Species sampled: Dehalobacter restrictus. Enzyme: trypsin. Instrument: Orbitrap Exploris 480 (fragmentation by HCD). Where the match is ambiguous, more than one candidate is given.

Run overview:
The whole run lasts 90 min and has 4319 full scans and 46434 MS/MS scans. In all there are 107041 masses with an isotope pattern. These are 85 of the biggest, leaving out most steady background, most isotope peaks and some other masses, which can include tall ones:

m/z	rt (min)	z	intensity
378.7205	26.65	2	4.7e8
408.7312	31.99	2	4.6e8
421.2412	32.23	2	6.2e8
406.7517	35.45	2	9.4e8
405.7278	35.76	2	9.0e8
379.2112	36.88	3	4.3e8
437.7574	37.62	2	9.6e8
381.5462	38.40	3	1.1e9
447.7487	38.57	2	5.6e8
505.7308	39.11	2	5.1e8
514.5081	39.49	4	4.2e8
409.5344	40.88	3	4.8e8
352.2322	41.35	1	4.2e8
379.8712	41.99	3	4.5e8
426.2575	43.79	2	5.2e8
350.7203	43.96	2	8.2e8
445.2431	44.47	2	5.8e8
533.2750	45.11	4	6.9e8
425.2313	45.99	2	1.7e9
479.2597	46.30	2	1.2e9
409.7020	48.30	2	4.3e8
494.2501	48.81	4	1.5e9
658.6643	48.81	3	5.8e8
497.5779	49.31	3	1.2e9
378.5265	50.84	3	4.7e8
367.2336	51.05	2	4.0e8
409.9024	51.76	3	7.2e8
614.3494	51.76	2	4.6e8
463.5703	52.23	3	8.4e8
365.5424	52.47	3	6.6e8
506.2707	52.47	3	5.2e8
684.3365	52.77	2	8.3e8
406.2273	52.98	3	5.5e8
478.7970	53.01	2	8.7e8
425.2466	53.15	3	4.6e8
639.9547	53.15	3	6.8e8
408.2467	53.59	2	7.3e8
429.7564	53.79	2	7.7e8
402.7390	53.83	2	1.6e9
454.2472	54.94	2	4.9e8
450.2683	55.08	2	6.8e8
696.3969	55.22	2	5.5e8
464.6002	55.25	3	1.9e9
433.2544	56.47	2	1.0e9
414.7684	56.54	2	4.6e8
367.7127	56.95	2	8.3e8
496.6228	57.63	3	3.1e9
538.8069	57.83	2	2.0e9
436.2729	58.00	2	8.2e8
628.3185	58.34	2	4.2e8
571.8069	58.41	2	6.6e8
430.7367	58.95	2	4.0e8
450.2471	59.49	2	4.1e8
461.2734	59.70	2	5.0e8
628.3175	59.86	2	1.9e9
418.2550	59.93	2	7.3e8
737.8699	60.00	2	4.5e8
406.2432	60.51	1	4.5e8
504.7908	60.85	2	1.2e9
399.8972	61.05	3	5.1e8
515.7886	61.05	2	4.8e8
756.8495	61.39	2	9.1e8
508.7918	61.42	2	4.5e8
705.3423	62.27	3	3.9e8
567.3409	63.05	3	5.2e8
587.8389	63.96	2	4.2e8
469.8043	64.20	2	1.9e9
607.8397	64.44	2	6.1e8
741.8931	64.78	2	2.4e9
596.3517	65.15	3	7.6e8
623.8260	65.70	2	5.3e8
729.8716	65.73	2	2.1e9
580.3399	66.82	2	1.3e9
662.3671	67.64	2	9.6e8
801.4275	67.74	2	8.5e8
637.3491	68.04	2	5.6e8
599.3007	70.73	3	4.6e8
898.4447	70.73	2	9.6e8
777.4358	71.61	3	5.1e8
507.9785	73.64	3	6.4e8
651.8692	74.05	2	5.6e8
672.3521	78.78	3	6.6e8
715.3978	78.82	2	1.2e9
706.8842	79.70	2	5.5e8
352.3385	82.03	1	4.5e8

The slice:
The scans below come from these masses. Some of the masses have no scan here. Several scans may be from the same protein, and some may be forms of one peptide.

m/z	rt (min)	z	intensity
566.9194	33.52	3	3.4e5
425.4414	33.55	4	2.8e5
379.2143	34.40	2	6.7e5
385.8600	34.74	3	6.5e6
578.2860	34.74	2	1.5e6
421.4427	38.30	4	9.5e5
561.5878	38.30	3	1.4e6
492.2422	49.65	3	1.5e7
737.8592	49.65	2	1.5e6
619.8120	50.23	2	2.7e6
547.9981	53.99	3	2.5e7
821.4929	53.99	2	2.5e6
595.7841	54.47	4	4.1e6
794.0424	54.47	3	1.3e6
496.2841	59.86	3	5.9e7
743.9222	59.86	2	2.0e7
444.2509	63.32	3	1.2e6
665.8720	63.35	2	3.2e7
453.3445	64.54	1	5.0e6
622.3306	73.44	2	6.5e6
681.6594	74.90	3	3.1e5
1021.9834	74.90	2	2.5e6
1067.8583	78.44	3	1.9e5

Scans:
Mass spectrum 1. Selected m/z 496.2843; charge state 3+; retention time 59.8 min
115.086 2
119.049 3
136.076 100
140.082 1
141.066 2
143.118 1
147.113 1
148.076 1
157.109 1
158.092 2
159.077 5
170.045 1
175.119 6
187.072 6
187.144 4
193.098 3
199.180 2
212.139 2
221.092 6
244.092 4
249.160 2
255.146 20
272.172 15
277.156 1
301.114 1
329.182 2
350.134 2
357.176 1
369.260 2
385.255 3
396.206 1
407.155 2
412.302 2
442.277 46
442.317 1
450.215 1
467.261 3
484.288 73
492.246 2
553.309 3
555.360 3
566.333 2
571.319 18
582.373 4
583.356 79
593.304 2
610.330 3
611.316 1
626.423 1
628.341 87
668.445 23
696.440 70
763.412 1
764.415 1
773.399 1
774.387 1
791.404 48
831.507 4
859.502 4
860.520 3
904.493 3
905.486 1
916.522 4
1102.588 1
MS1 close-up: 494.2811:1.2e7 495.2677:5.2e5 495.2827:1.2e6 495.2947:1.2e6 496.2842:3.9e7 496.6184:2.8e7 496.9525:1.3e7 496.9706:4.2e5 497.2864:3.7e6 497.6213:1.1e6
Marked peaks:
ion	m/z
y1	175.119
y2	272.172
y3	385.255
y4	442.277
y5	571.319
y6	628.341
y7	791.404
y7++	396.206
y8	904.493
b3	369.260
b4	484.288
b5	583.356
b6	696.440
b7	859.502
b8	916.522
b10	1102.588
y1-H2O	157.109
y1-NH3	158.092
y2-NH3	255.146
y5-H2O	553.309
y5-H2O++	277.156
y6-H2O	610.330
y6-NH3	611.316
y7-H2O	773.399
b4-NH3	467.261
b5-NH3	566.333
a5	555.360
a6	668.445
a7	831.507
int(GE-CO)	159.077
int(GE)	187.072
int(YG-CO)	193.098
int(YG)	221.092
int(GEG)	244.092
int(YGE)	350.134
int(GEGL)	357.176
int(YGEG)	407.155
immonium Y	136.076
Candidate: RVIDVLYGEGLPR, 99%
Source protein: Hydrogenase expression/formation protein HypE (hypE, A0A857DH70)

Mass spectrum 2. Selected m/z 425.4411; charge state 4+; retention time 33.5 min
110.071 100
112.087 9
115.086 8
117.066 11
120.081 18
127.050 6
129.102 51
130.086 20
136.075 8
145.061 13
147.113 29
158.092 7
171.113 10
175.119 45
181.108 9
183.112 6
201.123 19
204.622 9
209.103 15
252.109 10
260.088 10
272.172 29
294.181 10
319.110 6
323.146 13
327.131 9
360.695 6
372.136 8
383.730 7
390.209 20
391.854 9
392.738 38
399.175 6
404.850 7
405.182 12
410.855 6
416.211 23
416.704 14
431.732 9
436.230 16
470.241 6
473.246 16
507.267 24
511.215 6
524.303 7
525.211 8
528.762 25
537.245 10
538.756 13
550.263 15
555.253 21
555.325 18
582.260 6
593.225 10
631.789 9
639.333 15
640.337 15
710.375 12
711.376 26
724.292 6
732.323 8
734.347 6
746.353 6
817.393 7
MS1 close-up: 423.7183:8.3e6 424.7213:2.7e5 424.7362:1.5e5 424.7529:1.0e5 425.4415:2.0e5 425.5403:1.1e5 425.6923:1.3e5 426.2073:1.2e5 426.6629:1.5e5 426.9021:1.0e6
Marked peaks:
ion	m/z
y1	175.119
y3	390.209
y4	537.245
b2	145.061
b3	260.088
b10++	525.211
y1-NH3	158.092
y4-CH4SO	473.246
y7-CH4SO	817.393
b2-H2O	127.050
a2	117.066
immonium H	110.071
immonium R-NH3	112.087
Candidate: SGDLGNHHAC[Carbamidomethyl]IM[Oxidation]SQR, 80%; else something unlisted, 20%
Source protein: Hydrogenase expression/formation protein HypE (hypE, A0A857DH70), if the peptide is right

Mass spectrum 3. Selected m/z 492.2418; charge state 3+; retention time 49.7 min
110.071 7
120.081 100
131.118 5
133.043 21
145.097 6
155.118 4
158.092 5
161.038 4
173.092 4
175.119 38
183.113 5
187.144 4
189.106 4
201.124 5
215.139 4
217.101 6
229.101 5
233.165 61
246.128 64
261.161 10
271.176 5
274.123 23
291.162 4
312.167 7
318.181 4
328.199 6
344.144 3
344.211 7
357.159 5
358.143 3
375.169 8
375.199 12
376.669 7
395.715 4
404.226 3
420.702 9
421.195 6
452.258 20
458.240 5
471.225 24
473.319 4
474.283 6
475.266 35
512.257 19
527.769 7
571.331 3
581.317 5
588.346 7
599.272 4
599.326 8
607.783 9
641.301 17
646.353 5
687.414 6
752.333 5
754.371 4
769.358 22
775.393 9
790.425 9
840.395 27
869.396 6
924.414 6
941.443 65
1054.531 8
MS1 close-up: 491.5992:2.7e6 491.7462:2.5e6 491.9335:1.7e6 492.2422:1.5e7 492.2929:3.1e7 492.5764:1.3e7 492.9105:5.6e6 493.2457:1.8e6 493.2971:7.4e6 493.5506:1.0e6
Marked peaks:
ion	m/z
y1	175.119
y3	375.199
y4	512.257
y5	641.301
y6	769.358
y7	840.395
y7++	420.702
y8	941.443
y8++	471.225
y9	1054.531
y9++	527.769
y10++	607.783
b2	261.161
b3	421.195
y1-NH3	158.092
y6-NH3	752.333
y6-NH3++	376.669
y8-NH3	924.414
y10-NH3++	599.272
a2	233.165
int(TA-CO)	145.097
int(TA)	173.092
int(IT-CO)	187.144
int(IT)	215.139
int(LC[Carbamidomethyl]-CO)	246.128
int(LC[Carbamidomethyl])	274.123
int(C[Carbamidomethyl]IT-H2O)	357.159
int(C[Carbamidomethyl]IT)	375.169
immonium H	110.071
immonium F	120.081
immonium C(cam)	133.043
Candidate: FLC[Carbamidomethyl]ITAQEHAER, 99%
Source protein: Hydrogenase expression/formation protein HypE (hypE, A0A857DH70)
Likely co-fragmented peptide: RAGINSVEELTQR/3 at m/z 491.60, with y3 404.226, b6 599.326, y5 646.353, y6 775.393

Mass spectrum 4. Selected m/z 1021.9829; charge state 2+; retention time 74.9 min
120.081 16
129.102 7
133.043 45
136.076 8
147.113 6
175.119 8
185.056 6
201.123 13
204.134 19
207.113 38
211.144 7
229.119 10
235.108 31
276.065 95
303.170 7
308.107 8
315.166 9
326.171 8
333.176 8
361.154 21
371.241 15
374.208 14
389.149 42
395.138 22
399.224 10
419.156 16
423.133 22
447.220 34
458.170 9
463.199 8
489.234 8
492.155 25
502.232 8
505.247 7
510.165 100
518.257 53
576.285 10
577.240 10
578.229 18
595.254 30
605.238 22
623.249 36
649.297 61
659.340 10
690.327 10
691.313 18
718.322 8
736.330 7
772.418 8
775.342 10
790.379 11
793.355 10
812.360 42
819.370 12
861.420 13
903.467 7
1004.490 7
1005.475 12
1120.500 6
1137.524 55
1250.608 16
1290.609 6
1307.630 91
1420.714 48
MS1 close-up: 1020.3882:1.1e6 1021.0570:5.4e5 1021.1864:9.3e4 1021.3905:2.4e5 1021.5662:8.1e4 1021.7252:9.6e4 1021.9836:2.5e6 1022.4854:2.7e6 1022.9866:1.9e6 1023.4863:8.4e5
Marked peaks:
ion	m/z
y1	147.113
y2	204.134
y3	333.176
y4	447.220
y5	518.257
y6	649.297
y7	812.360
y10	1137.524
y11	1250.608
y12	1307.630
y13	1420.714
b2	235.108
b3	395.138
b4	510.165
b5	623.249
b6	736.330
b7	793.355
y1-H2O	129.102
y3-H2O	315.166
y9-H2O	1004.490
y9-NH3	1005.475
y10-NH3	1120.500
y12-NH3	1290.609
b4-H2O	492.155
b5-H2O	605.238
b6-H2O	718.322
b7-H2O	775.342
a2	207.113
a5	595.254
int(DI-CO)	201.123
int(PL)	211.144
int(DI)	229.119
int(C[Carbamidomethyl]D)	276.065
int(FC[Carbamidomethyl])	308.107
int(LDP)	326.171
int(PLY)	374.208
int(C[Carbamidomethyl]DI)	389.149
int(DILG)	399.224
int(FC[Carbamidomethyl]D)	423.133
int(DPLY)	489.234
int(C[Carbamidomethyl]DIL)	502.232
int(PLYM)	505.247
int(PLYMA)	576.285
int(PLYMAN)	690.327
immonium F	120.081
immonium C(cam)	133.043
immonium Y	136.076
Candidate: SFC[Carbamidomethyl]DILGLDPLYMANEGK, 99%
Source protein: Hydrogenase expression/formation protein HypE (hypE, A0A857DH70)

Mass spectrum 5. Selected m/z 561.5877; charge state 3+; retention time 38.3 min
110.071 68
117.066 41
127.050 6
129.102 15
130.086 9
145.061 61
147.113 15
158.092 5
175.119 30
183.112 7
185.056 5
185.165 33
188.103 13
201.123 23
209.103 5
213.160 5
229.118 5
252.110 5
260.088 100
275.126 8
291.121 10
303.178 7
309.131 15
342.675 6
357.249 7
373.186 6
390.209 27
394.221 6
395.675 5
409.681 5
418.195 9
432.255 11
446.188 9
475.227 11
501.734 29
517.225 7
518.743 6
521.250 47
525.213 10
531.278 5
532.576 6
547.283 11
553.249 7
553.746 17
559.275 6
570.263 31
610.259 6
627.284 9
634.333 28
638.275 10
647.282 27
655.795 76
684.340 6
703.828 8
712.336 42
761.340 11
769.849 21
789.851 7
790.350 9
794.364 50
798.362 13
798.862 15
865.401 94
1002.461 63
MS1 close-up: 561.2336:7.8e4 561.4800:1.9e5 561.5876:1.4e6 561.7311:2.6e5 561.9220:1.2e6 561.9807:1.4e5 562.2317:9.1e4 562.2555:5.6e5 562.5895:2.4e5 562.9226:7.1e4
Marked peaks:
ion	m/z
y1	175.119
y2	303.178
y3	390.209
y4	521.250
y5	634.333
y6	794.364
y7	865.401
y8	1002.461
y8++	501.734
y9++	570.263
y10++	627.284
y11++	655.795
y12++	712.336
y12+++	475.227
y13++	769.849
y14++	798.362
y14+++	532.576
b2	145.061
b3	260.088
b8++	409.681
b10++	525.213
b12++	647.282
y1-NH3	158.092
y3-NH3	373.186
y12-NH3++	703.828
y13-NH3++	761.340
y14-NH3++	789.851
b2-H2O	127.050
b12-H2O++	638.275
a2	117.066
int(DL-CO)	201.123
int(HA)	209.103
int(DL)	229.118
int(NH)	252.110
int(HH)	275.126
int(GNH)	309.131
int(GNHH)	446.188
immonium H	110.071
y14-NH3++ M+1	790.350
y14++ M+1	798.862
Candidate: SGDLGNHHAC[Carbamidomethyl]IMSQR, 99%
Source protein: Hydrogenase expression/formation protein HypE (hypE, A0A857DH70)

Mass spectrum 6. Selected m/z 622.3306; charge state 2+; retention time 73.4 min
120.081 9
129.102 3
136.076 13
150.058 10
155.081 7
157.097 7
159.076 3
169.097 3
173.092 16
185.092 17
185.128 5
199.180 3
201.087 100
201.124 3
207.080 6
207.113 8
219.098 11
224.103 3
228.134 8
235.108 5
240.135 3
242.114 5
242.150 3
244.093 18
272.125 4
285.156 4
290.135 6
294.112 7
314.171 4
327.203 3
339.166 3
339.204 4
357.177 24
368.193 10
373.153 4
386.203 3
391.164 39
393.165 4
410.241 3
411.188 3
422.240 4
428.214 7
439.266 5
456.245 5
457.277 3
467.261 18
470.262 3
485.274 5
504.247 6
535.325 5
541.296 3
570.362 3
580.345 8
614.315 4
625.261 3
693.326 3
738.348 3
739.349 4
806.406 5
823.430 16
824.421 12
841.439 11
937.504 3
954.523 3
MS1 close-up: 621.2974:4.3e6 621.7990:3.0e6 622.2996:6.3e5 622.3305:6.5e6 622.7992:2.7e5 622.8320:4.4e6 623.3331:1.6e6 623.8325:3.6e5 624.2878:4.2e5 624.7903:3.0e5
Marked peaks:
ion	m/z
y2	219.098
y3	290.135
b3	228.134
b4	285.156
b5	386.203
b6	485.274
b9	841.439
b10	954.523
y2-H2O	201.087
y3-H2O	272.125
b5-H2O	368.193
b6-H2O	467.261
b7-H2O	580.345
b9-H2O	823.430
b9-NH3	824.421
b10-NH3	937.504
a6	457.277
int(GT)	159.076
int(IA)	185.128
int(TV)	201.124
int(NE)	244.093
int(EIA)	314.171
int(VLN)	327.203
int(LNE-H2O)	339.166
int(LNE)	357.177
int(NEIA)	428.214
int(VLNE)	456.245
int(LNEI)	470.262
Candidate: GGLGTVLNEIAEA, 99%
Source protein: Hydrogenase expression/formation protein HypE (hypE, A0A857DH70)

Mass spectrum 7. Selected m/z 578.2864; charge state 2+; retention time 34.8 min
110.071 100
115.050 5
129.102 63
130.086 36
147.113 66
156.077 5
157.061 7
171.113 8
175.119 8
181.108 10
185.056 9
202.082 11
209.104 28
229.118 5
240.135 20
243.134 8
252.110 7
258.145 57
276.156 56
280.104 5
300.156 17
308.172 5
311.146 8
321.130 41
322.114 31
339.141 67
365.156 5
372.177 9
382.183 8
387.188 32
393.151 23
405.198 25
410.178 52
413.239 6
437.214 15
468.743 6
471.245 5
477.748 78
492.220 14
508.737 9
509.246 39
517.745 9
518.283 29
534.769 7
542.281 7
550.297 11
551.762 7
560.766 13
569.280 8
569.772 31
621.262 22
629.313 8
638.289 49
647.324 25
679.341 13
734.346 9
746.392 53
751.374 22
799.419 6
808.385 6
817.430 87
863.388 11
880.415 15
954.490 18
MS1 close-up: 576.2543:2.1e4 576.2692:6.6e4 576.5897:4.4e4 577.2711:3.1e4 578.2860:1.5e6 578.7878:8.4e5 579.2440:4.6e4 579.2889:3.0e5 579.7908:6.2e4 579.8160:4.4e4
Marked peaks:
ion	m/z
y1	147.113
y2	276.156
y3	405.198
y4	518.283
y5	647.324
y6	746.392
y7	817.430
y8	954.490
y8++	477.748
y9++	534.769
b2	202.082
b3	339.141
b4	410.178
b5	509.246
b6	638.289
b7	751.374
b8	880.415
y1-H2O	129.102
y1-NH3	130.086
y2-H2O	258.145
y3-H2O	387.188
y5-H2O	629.313
y7-H2O	799.419
y8-H2O++	468.743
b2-NH3	185.056
b3-H2O	321.130
b3-NH3	322.114
b4-NH3	393.151
b5-NH3	492.220
b6-NH3	621.262
b7-NH3	734.346
b8-NH3	863.388
a3	311.146
a4	382.183
precursor-H2O++	569.280
precursor-NH3++	569.772
int(AV)	171.113
int(HA-CO)	181.108
int(HA)	209.104
int(VE)	229.118
int(EI)	243.134
int(NH)	252.110
int(AVE)	300.156
int(HAV)	308.172
int(EIE)	372.177
int(AVEI)	413.239
int(HAVE)	437.214
int(VEIE)	471.245
immonium H	110.071
Candidate: SNHAVEIEEK, 99%
Source protein: Hydrogenase expression/formation protein HypE (hypE, A0A857DH70)

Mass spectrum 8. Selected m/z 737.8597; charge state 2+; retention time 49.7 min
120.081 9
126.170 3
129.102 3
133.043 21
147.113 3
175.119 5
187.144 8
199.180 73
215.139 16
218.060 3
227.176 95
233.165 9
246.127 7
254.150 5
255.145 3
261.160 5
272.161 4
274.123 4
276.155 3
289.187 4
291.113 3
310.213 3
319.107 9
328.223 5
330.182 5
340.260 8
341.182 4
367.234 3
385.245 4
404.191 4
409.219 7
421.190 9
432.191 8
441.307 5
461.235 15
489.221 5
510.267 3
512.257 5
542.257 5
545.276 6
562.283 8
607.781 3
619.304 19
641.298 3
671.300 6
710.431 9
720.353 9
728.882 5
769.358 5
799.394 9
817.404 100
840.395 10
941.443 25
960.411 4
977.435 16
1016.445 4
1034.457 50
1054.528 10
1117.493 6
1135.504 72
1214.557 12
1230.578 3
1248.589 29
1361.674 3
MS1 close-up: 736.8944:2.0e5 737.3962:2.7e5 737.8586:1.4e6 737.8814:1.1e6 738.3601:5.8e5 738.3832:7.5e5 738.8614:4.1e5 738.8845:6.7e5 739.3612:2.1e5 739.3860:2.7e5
Same neutral mass as scan 3, at another charge and at about the same time. Shared peaks include scan 3's y1, y4, y5, y6, y7, y8, y9 and y10++.
Marked peaks:
ion	m/z
y1	175.119
y4	512.257
y5	641.298
y6	769.358
y7	840.395
y8	941.443
y9	1054.528
y10	1214.557
y10++	607.781
b2	261.160
b3	421.190
a2	233.165
immonium F	120.081
immonium C(cam)	133.043
Candidate: FLC[Carbamidomethyl]ITAQEHAER, 99%
Source protein: Hydrogenase expression/formation protein HypE (hypE, A0A857DH70)
Likely co-fragmented peptide: ILITGC[Carbamidomethyl]PTGTGQEK/2 at m/z 737.88, with y1 147.113, b2 227.176, y2 276.155, b3 340.260, b4 441.307, y4 461.235, y5 562.283, y6 619.304, y7 720.353, y8 817.404, y9 977.435, y10 1034.457, y11 1135.504, y12 1248.589, y13 1361.674

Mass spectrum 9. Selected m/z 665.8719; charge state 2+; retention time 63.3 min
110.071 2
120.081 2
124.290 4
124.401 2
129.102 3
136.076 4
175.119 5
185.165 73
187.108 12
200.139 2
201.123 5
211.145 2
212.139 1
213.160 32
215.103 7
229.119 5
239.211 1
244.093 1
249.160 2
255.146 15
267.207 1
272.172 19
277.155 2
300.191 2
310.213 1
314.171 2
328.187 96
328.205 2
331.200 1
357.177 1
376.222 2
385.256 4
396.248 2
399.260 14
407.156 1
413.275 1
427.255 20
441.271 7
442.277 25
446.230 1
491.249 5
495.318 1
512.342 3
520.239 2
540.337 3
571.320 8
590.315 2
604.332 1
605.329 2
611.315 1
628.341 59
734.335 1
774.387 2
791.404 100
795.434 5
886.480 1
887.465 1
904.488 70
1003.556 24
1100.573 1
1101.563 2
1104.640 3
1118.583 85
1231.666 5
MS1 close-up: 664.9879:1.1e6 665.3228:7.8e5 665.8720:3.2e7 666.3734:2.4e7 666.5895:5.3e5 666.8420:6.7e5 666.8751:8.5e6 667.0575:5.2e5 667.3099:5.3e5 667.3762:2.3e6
Against scan 1, the neutral mass is about 156.10 Da lighter. The peaks in common include scan 1's y1, y2, y3, y4, y5, y6, y7 and y8. Moved by the same mass: that scan's b3 to 213.160 (b2 here), b4 to 328.187 (b3 here), b5 to 427.255 (b4 here), b6 to 540.337 (b5 here).
Marked peaks:
ion	m/z
y1	175.119
y2	272.172
y3	385.256
y4	442.277
y5	571.320
y6	628.341
y7	791.404
y8	904.488
y9	1003.556
y10	1118.583
y11	1231.666
b2	213.160
b3	328.187
b4	427.255
b5	540.337
y2-NH3	255.146
y6-NH3	611.315
y8-H2O	886.480
y8-NH3	887.465
y10-H2O	1100.573
y10-NH3	1101.563
a2	185.165
a3	300.191
a4	399.260
a5	512.342
int(DV-CO)	187.108
int(ID-CO)	201.123
int(LP)	211.145
int(DV)	215.103
int(ID)	229.119
int(GEG)	244.093
int(LY-CO)	249.160
int(LY)	277.155
int(GEGL)	357.177
int(VLY)	376.222
int(YGEG)	407.156
int(IDVL)	441.271
int(DVLY)	491.249
immonium Y	136.076
Candidate: VIDVLYGEGLPR, 99%
Source protein: Hydrogenase expression/formation protein HypE (hypE, A0A857DH70)

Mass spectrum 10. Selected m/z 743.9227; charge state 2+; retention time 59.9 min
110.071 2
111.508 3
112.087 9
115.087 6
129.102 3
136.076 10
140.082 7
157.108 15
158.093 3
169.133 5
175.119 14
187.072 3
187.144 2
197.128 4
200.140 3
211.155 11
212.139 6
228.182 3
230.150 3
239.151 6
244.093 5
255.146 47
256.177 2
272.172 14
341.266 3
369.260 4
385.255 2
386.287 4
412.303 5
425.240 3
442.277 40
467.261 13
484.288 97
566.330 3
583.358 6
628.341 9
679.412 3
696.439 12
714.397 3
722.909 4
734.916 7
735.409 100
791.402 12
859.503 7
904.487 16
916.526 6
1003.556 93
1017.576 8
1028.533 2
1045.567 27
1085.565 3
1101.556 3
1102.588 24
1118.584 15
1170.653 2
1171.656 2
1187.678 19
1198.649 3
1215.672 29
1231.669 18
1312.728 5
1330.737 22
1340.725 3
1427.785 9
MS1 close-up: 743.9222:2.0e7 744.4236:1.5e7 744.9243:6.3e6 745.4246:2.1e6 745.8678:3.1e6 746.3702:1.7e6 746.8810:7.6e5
Same neutral mass as scan 1, in a different charge state and at about the same time. Shared peaks include scan 1's b10, y1, y2, y3, y4, y6, y7 and y8.
Marked peaks:
ion	m/z
y1	175.119
y2	272.172
y3	385.255
y4	442.277
y6	628.341
y7	791.402
y8	904.487
y9	1003.556
y10	1118.584
y11	1231.669
y12	1330.737
b2	256.177
b3	369.260
b4	484.288
b5	583.358
b6	696.439
b7	859.503
b8	916.526
b9	1045.567
b10	1102.588
b11	1215.672
b12	1312.728
y1-H2O	157.108
y1-NH3	158.093
y2-NH3	255.146
y10-NH3	1101.556
b2-NH3	239.151
b4-NH3	467.261
b5-NH3	566.330
b6-NH3	679.412
b9-NH3	1028.533
b10-NH3	1085.565
b11-NH3	1198.649
a2	228.182
a3	341.266
a9	1017.576
a11	1187.678
precursor-H2O++	734.916
precursor-NH3++	735.409
int(GE)	187.072
int(GEG)	244.093
immonium R-NH3	112.087
immonium Y	136.076
Candidate: RVIDVLYGEGLPR, 99%
Source protein: Hydrogenase expression/formation protein HypE (hypE, A0A857DH70)

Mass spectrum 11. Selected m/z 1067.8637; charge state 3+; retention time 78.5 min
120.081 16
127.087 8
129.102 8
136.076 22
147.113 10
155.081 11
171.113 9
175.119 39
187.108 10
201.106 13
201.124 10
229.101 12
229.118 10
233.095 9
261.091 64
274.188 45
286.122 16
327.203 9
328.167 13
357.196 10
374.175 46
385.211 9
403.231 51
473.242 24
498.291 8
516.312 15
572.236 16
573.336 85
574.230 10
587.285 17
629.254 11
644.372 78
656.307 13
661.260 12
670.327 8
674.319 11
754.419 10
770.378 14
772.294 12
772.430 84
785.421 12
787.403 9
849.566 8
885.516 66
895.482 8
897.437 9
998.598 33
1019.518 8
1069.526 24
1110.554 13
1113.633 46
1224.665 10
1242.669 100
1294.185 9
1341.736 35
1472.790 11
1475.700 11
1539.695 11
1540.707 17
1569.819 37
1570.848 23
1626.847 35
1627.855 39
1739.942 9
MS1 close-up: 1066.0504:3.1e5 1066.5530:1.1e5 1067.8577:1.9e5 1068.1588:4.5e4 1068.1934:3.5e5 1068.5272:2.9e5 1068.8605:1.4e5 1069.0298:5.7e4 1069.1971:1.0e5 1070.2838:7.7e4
Marked peaks:
ion	m/z
y1	175.119
y2	274.188
y3	403.231
y4	516.312
y5	573.336
y6	644.372
y7	772.430
y8	885.516
y9	998.598
y10	1113.633
y11	1242.669
y12	1341.736
y13	1472.790
y14	1569.819
y14++	785.421
y15	1626.847
y16	1739.942
b2	261.091
b3	374.175
b4	473.242
b5	587.285
b6	674.319
b7	787.403
y7-H2O	754.419
y11-H2O	1224.665
b6-H2O	656.307
b7-NH3	770.378
a2	233.095
int(GP-CO)	127.087
int(GP)	155.081
int(LG)	171.113
int(PM-CO)	201.106
int(SI)	201.124
int(PM)	229.101
int(VE)	229.118
int(GPM)	286.122
int(IVN)	327.203
int(PMV)	328.167
int(PMVED)	572.236
y15 M+1	1627.855
Candidate: MEIVNSIQSDC[Carbamidomethyl]ANLGPMVEDLLQAGIEVR, 99%
Source protein: Hydrogenase expression/formation protein HypE (hypE, A0A857DH70)

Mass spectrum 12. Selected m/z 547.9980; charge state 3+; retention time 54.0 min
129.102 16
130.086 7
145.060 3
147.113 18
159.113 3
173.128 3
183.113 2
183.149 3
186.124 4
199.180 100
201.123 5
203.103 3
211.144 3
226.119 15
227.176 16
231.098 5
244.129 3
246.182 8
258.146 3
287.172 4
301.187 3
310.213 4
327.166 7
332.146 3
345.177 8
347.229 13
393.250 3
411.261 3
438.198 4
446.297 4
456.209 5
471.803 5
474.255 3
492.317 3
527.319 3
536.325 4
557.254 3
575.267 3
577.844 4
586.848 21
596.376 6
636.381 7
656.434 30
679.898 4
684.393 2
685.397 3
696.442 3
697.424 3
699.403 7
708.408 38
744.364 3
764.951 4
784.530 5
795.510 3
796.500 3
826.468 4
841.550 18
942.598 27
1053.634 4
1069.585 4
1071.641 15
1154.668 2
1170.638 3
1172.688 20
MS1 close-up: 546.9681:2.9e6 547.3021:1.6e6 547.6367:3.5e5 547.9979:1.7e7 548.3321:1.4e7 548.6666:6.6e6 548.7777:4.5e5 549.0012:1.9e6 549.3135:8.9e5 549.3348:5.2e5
Marked peaks:
ion	m/z
y1	147.113
y2	246.182
y3	347.229
y4	446.297
y6	656.434
y7	784.530
y8	841.550
y9	942.598
y9++	471.803
y10	1071.641
y10++	536.325
y11	1172.688
y11++	586.848
y12++	636.381
y13++	679.898
y14++	708.408
y15++	764.951
b2	227.176
y1-H2O	129.102
y1-NH3	130.086
y10-H2O	1053.634
y10-H2O++	527.319
y11-H2O	1154.668
y11-H2O++	577.844
y14-H2O++	699.403
a2	199.180
int(GS)	145.060
int(VT-CO)	173.128
int(VT-H2O)	183.113
int(PL-CO)	183.149
int(GK)	186.124
int(VT)	201.123
int(TE-CO)	203.103
int(PL)	211.144
int(GSV-H2O)	226.119
int(TE)	231.098
int(GSV)	244.129
int(IGS)	258.146
int(TGK)	287.172
int(PLV)	310.213
int(TET)	332.146
int(GSVT)	345.177
int(PLVT)	411.261
Candidate: LIGSVTETGKPLVTVK, 99%
Source protein: Hydrogenase expression/formation protein HypE (hypE, A0A857DH70)

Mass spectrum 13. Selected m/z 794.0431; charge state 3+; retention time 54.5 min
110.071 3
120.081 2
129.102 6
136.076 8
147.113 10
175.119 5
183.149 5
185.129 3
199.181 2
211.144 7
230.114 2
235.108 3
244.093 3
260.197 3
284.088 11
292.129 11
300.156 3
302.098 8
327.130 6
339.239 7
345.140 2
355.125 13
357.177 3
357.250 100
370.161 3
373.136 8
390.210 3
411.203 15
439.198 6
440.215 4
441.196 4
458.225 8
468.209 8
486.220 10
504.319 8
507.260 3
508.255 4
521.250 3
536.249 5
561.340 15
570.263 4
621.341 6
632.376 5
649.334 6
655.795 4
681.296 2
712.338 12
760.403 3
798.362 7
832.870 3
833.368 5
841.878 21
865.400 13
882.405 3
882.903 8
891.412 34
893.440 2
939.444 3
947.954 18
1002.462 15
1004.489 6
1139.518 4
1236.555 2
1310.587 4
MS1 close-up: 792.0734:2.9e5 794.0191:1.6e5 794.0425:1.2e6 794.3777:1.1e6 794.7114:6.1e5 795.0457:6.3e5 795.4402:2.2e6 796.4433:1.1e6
Relative to scan 5, this peptide measures about 697.37 Da heavier. Recurring here: that scan's y3, y4, y7, y8, y9++, y11++, y12++ and y14++.
Marked peaks:
ion	m/z
y1	175.119
y3	390.210
y4	521.250
y7	865.400
y8	1002.462
y9	1139.518
y9++	570.263
y11	1310.587
y11++	655.795
y12++	712.338
y14++	798.362
y15++	841.878
y16++	891.412
y17++	947.954
y18++	1004.489
b3	302.098
b4	373.136
b5	486.220
y15-H2O++	832.870
y15-NH3++	833.368
y16-H2O++	882.405
y16-NH3++	882.903
b3-H2O	284.088
b4-H2O	355.125
b5-H2O	468.209
b10-H2O	939.444
a4	345.140
a5	458.225
int(AL)	185.129
int(GDA)	244.093
int(DAL)	300.156
int(GDAL)	357.177
immonium H	110.071
Candidate: EGDALIVSGDLGNHHAC[Carbamidomethyl]IMSQR, 99%
Source protein: Hydrogenase expression/formation protein HypE (hypE, A0A857DH70)

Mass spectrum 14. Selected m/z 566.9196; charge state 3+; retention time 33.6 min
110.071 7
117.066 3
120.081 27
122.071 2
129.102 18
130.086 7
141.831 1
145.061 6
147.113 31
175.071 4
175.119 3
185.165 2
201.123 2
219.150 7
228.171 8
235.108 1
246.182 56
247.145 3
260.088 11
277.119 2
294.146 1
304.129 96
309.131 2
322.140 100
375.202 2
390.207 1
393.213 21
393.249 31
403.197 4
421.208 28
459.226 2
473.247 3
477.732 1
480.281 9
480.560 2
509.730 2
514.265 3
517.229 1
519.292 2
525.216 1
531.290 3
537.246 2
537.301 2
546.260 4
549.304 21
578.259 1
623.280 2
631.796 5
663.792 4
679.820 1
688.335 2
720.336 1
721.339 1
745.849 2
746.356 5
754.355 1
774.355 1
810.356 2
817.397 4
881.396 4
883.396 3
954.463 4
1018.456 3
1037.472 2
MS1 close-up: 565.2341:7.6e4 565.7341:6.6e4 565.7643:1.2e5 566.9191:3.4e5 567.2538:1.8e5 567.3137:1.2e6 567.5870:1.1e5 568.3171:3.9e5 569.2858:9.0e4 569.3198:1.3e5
Relative to scan 5, this peptide measures about 16.00 Da heavier. Recurring here: that scan's b2, b3, b10++, y1 and y3. Moved by the same mass, divided by the ion's charge: that scan's y4 to 537.246, y6 to 810.356, y7 to 881.396, y8 to 1018.456, y8++ to 509.730.
Marked peaks:
ion	m/z
y1	175.119
y3	390.207
y4	537.246
y6	810.356
y7	881.396
y8	1018.456
y8++	509.730
y9++	578.259
y11++	663.792
y12++	720.336
y12+++	480.560
b2	145.061
b3	260.088
b10++	525.216
y4-CH4SO	473.247
y6-CH4SO	746.356
y7-CH4SO	817.397
y8-CH4SO	954.463
y8-CH4SO++	477.732
y9-CH4SO++	546.260
y11-CH4SO++	631.796
y12-CH4SO++	688.335
a2	117.066
immonium H	110.071
Candidate: SGDLGNHHAC[Carbamidomethyl]IM[Oxidation]SQR, 90%
Source protein: Hydrogenase expression/formation protein HypE (hypE, A0A857DH70)

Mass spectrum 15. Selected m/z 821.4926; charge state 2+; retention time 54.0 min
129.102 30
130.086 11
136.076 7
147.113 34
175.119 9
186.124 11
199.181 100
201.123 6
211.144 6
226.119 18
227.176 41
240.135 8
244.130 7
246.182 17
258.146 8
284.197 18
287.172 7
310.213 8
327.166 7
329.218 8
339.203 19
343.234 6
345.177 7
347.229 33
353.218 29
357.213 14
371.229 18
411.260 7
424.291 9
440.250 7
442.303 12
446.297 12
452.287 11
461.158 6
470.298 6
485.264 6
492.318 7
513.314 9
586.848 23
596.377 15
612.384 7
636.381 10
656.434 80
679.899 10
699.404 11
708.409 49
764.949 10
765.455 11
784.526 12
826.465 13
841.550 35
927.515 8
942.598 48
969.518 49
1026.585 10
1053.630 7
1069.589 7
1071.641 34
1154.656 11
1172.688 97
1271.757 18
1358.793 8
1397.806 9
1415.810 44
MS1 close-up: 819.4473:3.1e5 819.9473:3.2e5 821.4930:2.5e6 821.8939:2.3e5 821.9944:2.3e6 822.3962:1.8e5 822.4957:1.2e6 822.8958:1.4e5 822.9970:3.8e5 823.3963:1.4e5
Same neutral mass as scan 12, in a different charge state and at about the same time. Recurring here: that scan's y9, y10, y11, y11++, y12++, y13++, y14++ and y15++.
Marked peaks:
ion	m/z
y1	147.113
y2	246.182
y3	347.229
y4	446.297
y6	656.434
y7	784.526
y8	841.550
y9	942.598
y10	1071.641
y11	1172.688
y11++	586.848
y12	1271.757
y12++	636.381
y13	1358.793
y13++	679.899
y14	1415.810
y14++	708.409
y15++	764.949
b2	227.176
b3	284.197
b4	371.229
b5	470.298
y1-H2O	129.102
y1-NH3	130.086
y3-H2O	329.218
y10-H2O	1053.630
y14-H2O	1397.806
y14-H2O++	699.404
b4-H2O	353.218
b5-H2O	452.287
b10-NH3	969.518
b10-NH3++	485.264
a2	199.181
a4	343.234
a5	442.303
int(GK)	186.124
int(VT)	201.123
int(PL)	211.144
int(GSV-H2O)	226.119
int(IGS-H2O)	240.135
int(GSV)	244.130
int(IGS)	258.146
int(TGK)	287.172
int(PLV)	310.213
int(GSVT)	345.177
int(IGSV)	357.213
int(PLVT)	411.260
y15++ M+1	765.455
Candidate: LIGSVTETGKPLVTVK, 99%
Source protein: Hydrogenase expression/formation protein HypE (hypE, A0A857DH70)

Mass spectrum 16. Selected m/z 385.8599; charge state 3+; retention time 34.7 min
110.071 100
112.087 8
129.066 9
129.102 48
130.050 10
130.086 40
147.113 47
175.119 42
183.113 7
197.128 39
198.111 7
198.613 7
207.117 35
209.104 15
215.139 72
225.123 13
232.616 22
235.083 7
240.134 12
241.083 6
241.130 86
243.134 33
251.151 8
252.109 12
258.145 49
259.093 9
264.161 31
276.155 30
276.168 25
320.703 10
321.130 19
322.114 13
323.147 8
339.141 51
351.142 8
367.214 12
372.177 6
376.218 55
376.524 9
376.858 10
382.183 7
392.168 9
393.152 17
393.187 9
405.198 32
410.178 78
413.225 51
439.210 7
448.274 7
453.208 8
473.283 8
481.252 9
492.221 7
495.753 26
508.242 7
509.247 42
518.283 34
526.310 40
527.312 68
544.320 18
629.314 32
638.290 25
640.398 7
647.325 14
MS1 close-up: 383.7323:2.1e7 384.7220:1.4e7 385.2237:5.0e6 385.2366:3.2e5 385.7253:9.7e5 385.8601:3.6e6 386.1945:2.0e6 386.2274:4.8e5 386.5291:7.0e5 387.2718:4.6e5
The same neutral mass as scan 7, at another charge and at about the same time. Shared peaks include scan 7's b4, b5, b6, y1, y2, y3, y4 and y5.
Marked peaks:
ion	m/z
y1	147.113
y2	276.155
y3	405.198
y4	518.283
y5	647.325
b3	339.141
b4	410.178
b5	509.247
b6	638.290
y1-H2O	129.102
y1-NH3	130.086
y2-H2O	258.145
y5-H2O	629.314
b3-H2O	321.130
b3-NH3	322.114
b4-H2O	392.168
b4-NH3	393.152
b5-NH3	492.221
a4	382.183
a5	481.252
int(HA)	209.104
int(EI-CO)	215.139
int(EI-H2O)	225.123
int(EE-H2O)	241.083
int(EI)	243.134
int(NH)	252.109
int(EE)	259.093
int(NHA)	323.147
int(EIE)	372.177
immonium H	110.071
Candidate: SNHAVEIEEK, 99%
Source protein: Hydrogenase expression/formation protein HypE (hypE, A0A857DH70)

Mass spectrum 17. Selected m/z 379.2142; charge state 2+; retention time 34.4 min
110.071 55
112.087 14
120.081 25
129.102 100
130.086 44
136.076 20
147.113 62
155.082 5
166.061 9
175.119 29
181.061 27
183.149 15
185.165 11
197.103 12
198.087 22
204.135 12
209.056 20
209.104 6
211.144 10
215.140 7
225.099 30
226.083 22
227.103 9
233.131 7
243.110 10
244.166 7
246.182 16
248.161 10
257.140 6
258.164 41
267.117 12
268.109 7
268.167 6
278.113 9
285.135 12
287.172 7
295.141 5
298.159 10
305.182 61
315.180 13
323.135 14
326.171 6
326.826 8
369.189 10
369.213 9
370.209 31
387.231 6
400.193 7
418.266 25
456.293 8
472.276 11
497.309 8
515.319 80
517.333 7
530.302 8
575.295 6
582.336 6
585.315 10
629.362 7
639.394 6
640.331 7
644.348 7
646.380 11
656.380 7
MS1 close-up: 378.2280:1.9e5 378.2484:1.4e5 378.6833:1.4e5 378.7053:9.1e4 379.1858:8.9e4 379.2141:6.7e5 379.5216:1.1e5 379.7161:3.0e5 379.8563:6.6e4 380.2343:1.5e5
Marked peaks:
ion	m/z
y1	147.113
y2	248.161
y3	305.182
y4	418.266
y5	515.319
y5++	258.164
y6	629.362
y6++	315.180
b2	243.110
y1-H2O	129.102
y1-NH3	130.086
y3-H2O	287.172
y5-H2O	497.309
b2-H2O	225.099
b2-NH3	226.083
b3-NH3	323.135
precursor-H2O++	370.209
int(PL-CO)	183.149
int(PL)	211.144
int(PLG)	268.167
int(PLGT)	369.213
Candidate: QNPLGTK, 99%
Source protein: Hydrogenase expression/formation protein HypE (hypE, A0A857DH70)

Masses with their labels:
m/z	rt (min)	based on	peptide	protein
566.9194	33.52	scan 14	SGDLGNHHAC[Carbamidomethyl]IM[Oxidation]SQR	hypE
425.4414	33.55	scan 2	SGDLGNHHAC[Carbamidomethyl]IM[Oxidation]SQR (uncertain)	hypE, if the peptide is right
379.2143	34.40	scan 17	QNPLGTK	hypE
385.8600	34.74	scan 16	SNHAVEIEEK	hypE
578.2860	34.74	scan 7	SNHAVEIEEK	hypE
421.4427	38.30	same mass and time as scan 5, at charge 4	SGDLGNHHAC[Carbamidomethyl]IMSQR	hypE
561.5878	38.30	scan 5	SGDLGNHHAC[Carbamidomethyl]IMSQR	hypE
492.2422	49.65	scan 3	FLC[Carbamidomethyl]ITAQEHAER	hypE
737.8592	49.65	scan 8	FLC[Carbamidomethyl]ITAQEHAER	hypE
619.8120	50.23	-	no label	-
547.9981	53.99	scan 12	LIGSVTETGKPLVTVK	hypE
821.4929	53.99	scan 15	LIGSVTETGKPLVTVK	hypE
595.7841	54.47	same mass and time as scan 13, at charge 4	EGDALIVSGDLGNHHAC[Carbamidomethyl]IMSQR	hypE
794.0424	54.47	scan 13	EGDALIVSGDLGNHHAC[Carbamidomethyl]IMSQR	hypE
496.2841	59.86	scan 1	RVIDVLYGEGLPR	hypE
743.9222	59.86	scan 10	RVIDVLYGEGLPR	hypE
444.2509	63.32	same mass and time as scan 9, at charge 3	VIDVLYGEGLPR	hypE
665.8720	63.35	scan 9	VIDVLYGEGLPR	hypE
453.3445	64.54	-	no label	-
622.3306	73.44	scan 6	GGLGTVLNEIAEA	hypE
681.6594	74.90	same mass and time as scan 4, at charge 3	SFC[Carbamidomethyl]DILGLDPLYMANEGK	hypE
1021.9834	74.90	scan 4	SFC[Carbamidomethyl]DILGLDPLYMANEGK	hypE
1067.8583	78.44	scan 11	MEIVNSIQSDC[Carbamidomethyl]ANLGPMVEDLLQAGIEVR	hypE

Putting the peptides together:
- Scans 1, 3, 4, 5, 6, 7, 8, 9, 10, 11, 12, 13, 14, 15, 16 and 17: 11 peptides of Hydrogenase expression/formation protein HypE (hypE, A0A857DH70). These scans cover residues 158-208, 216-238, 248-277, 284-290, 293-308 and 315-327 of its 329 residues. Scan 2 may belong here too.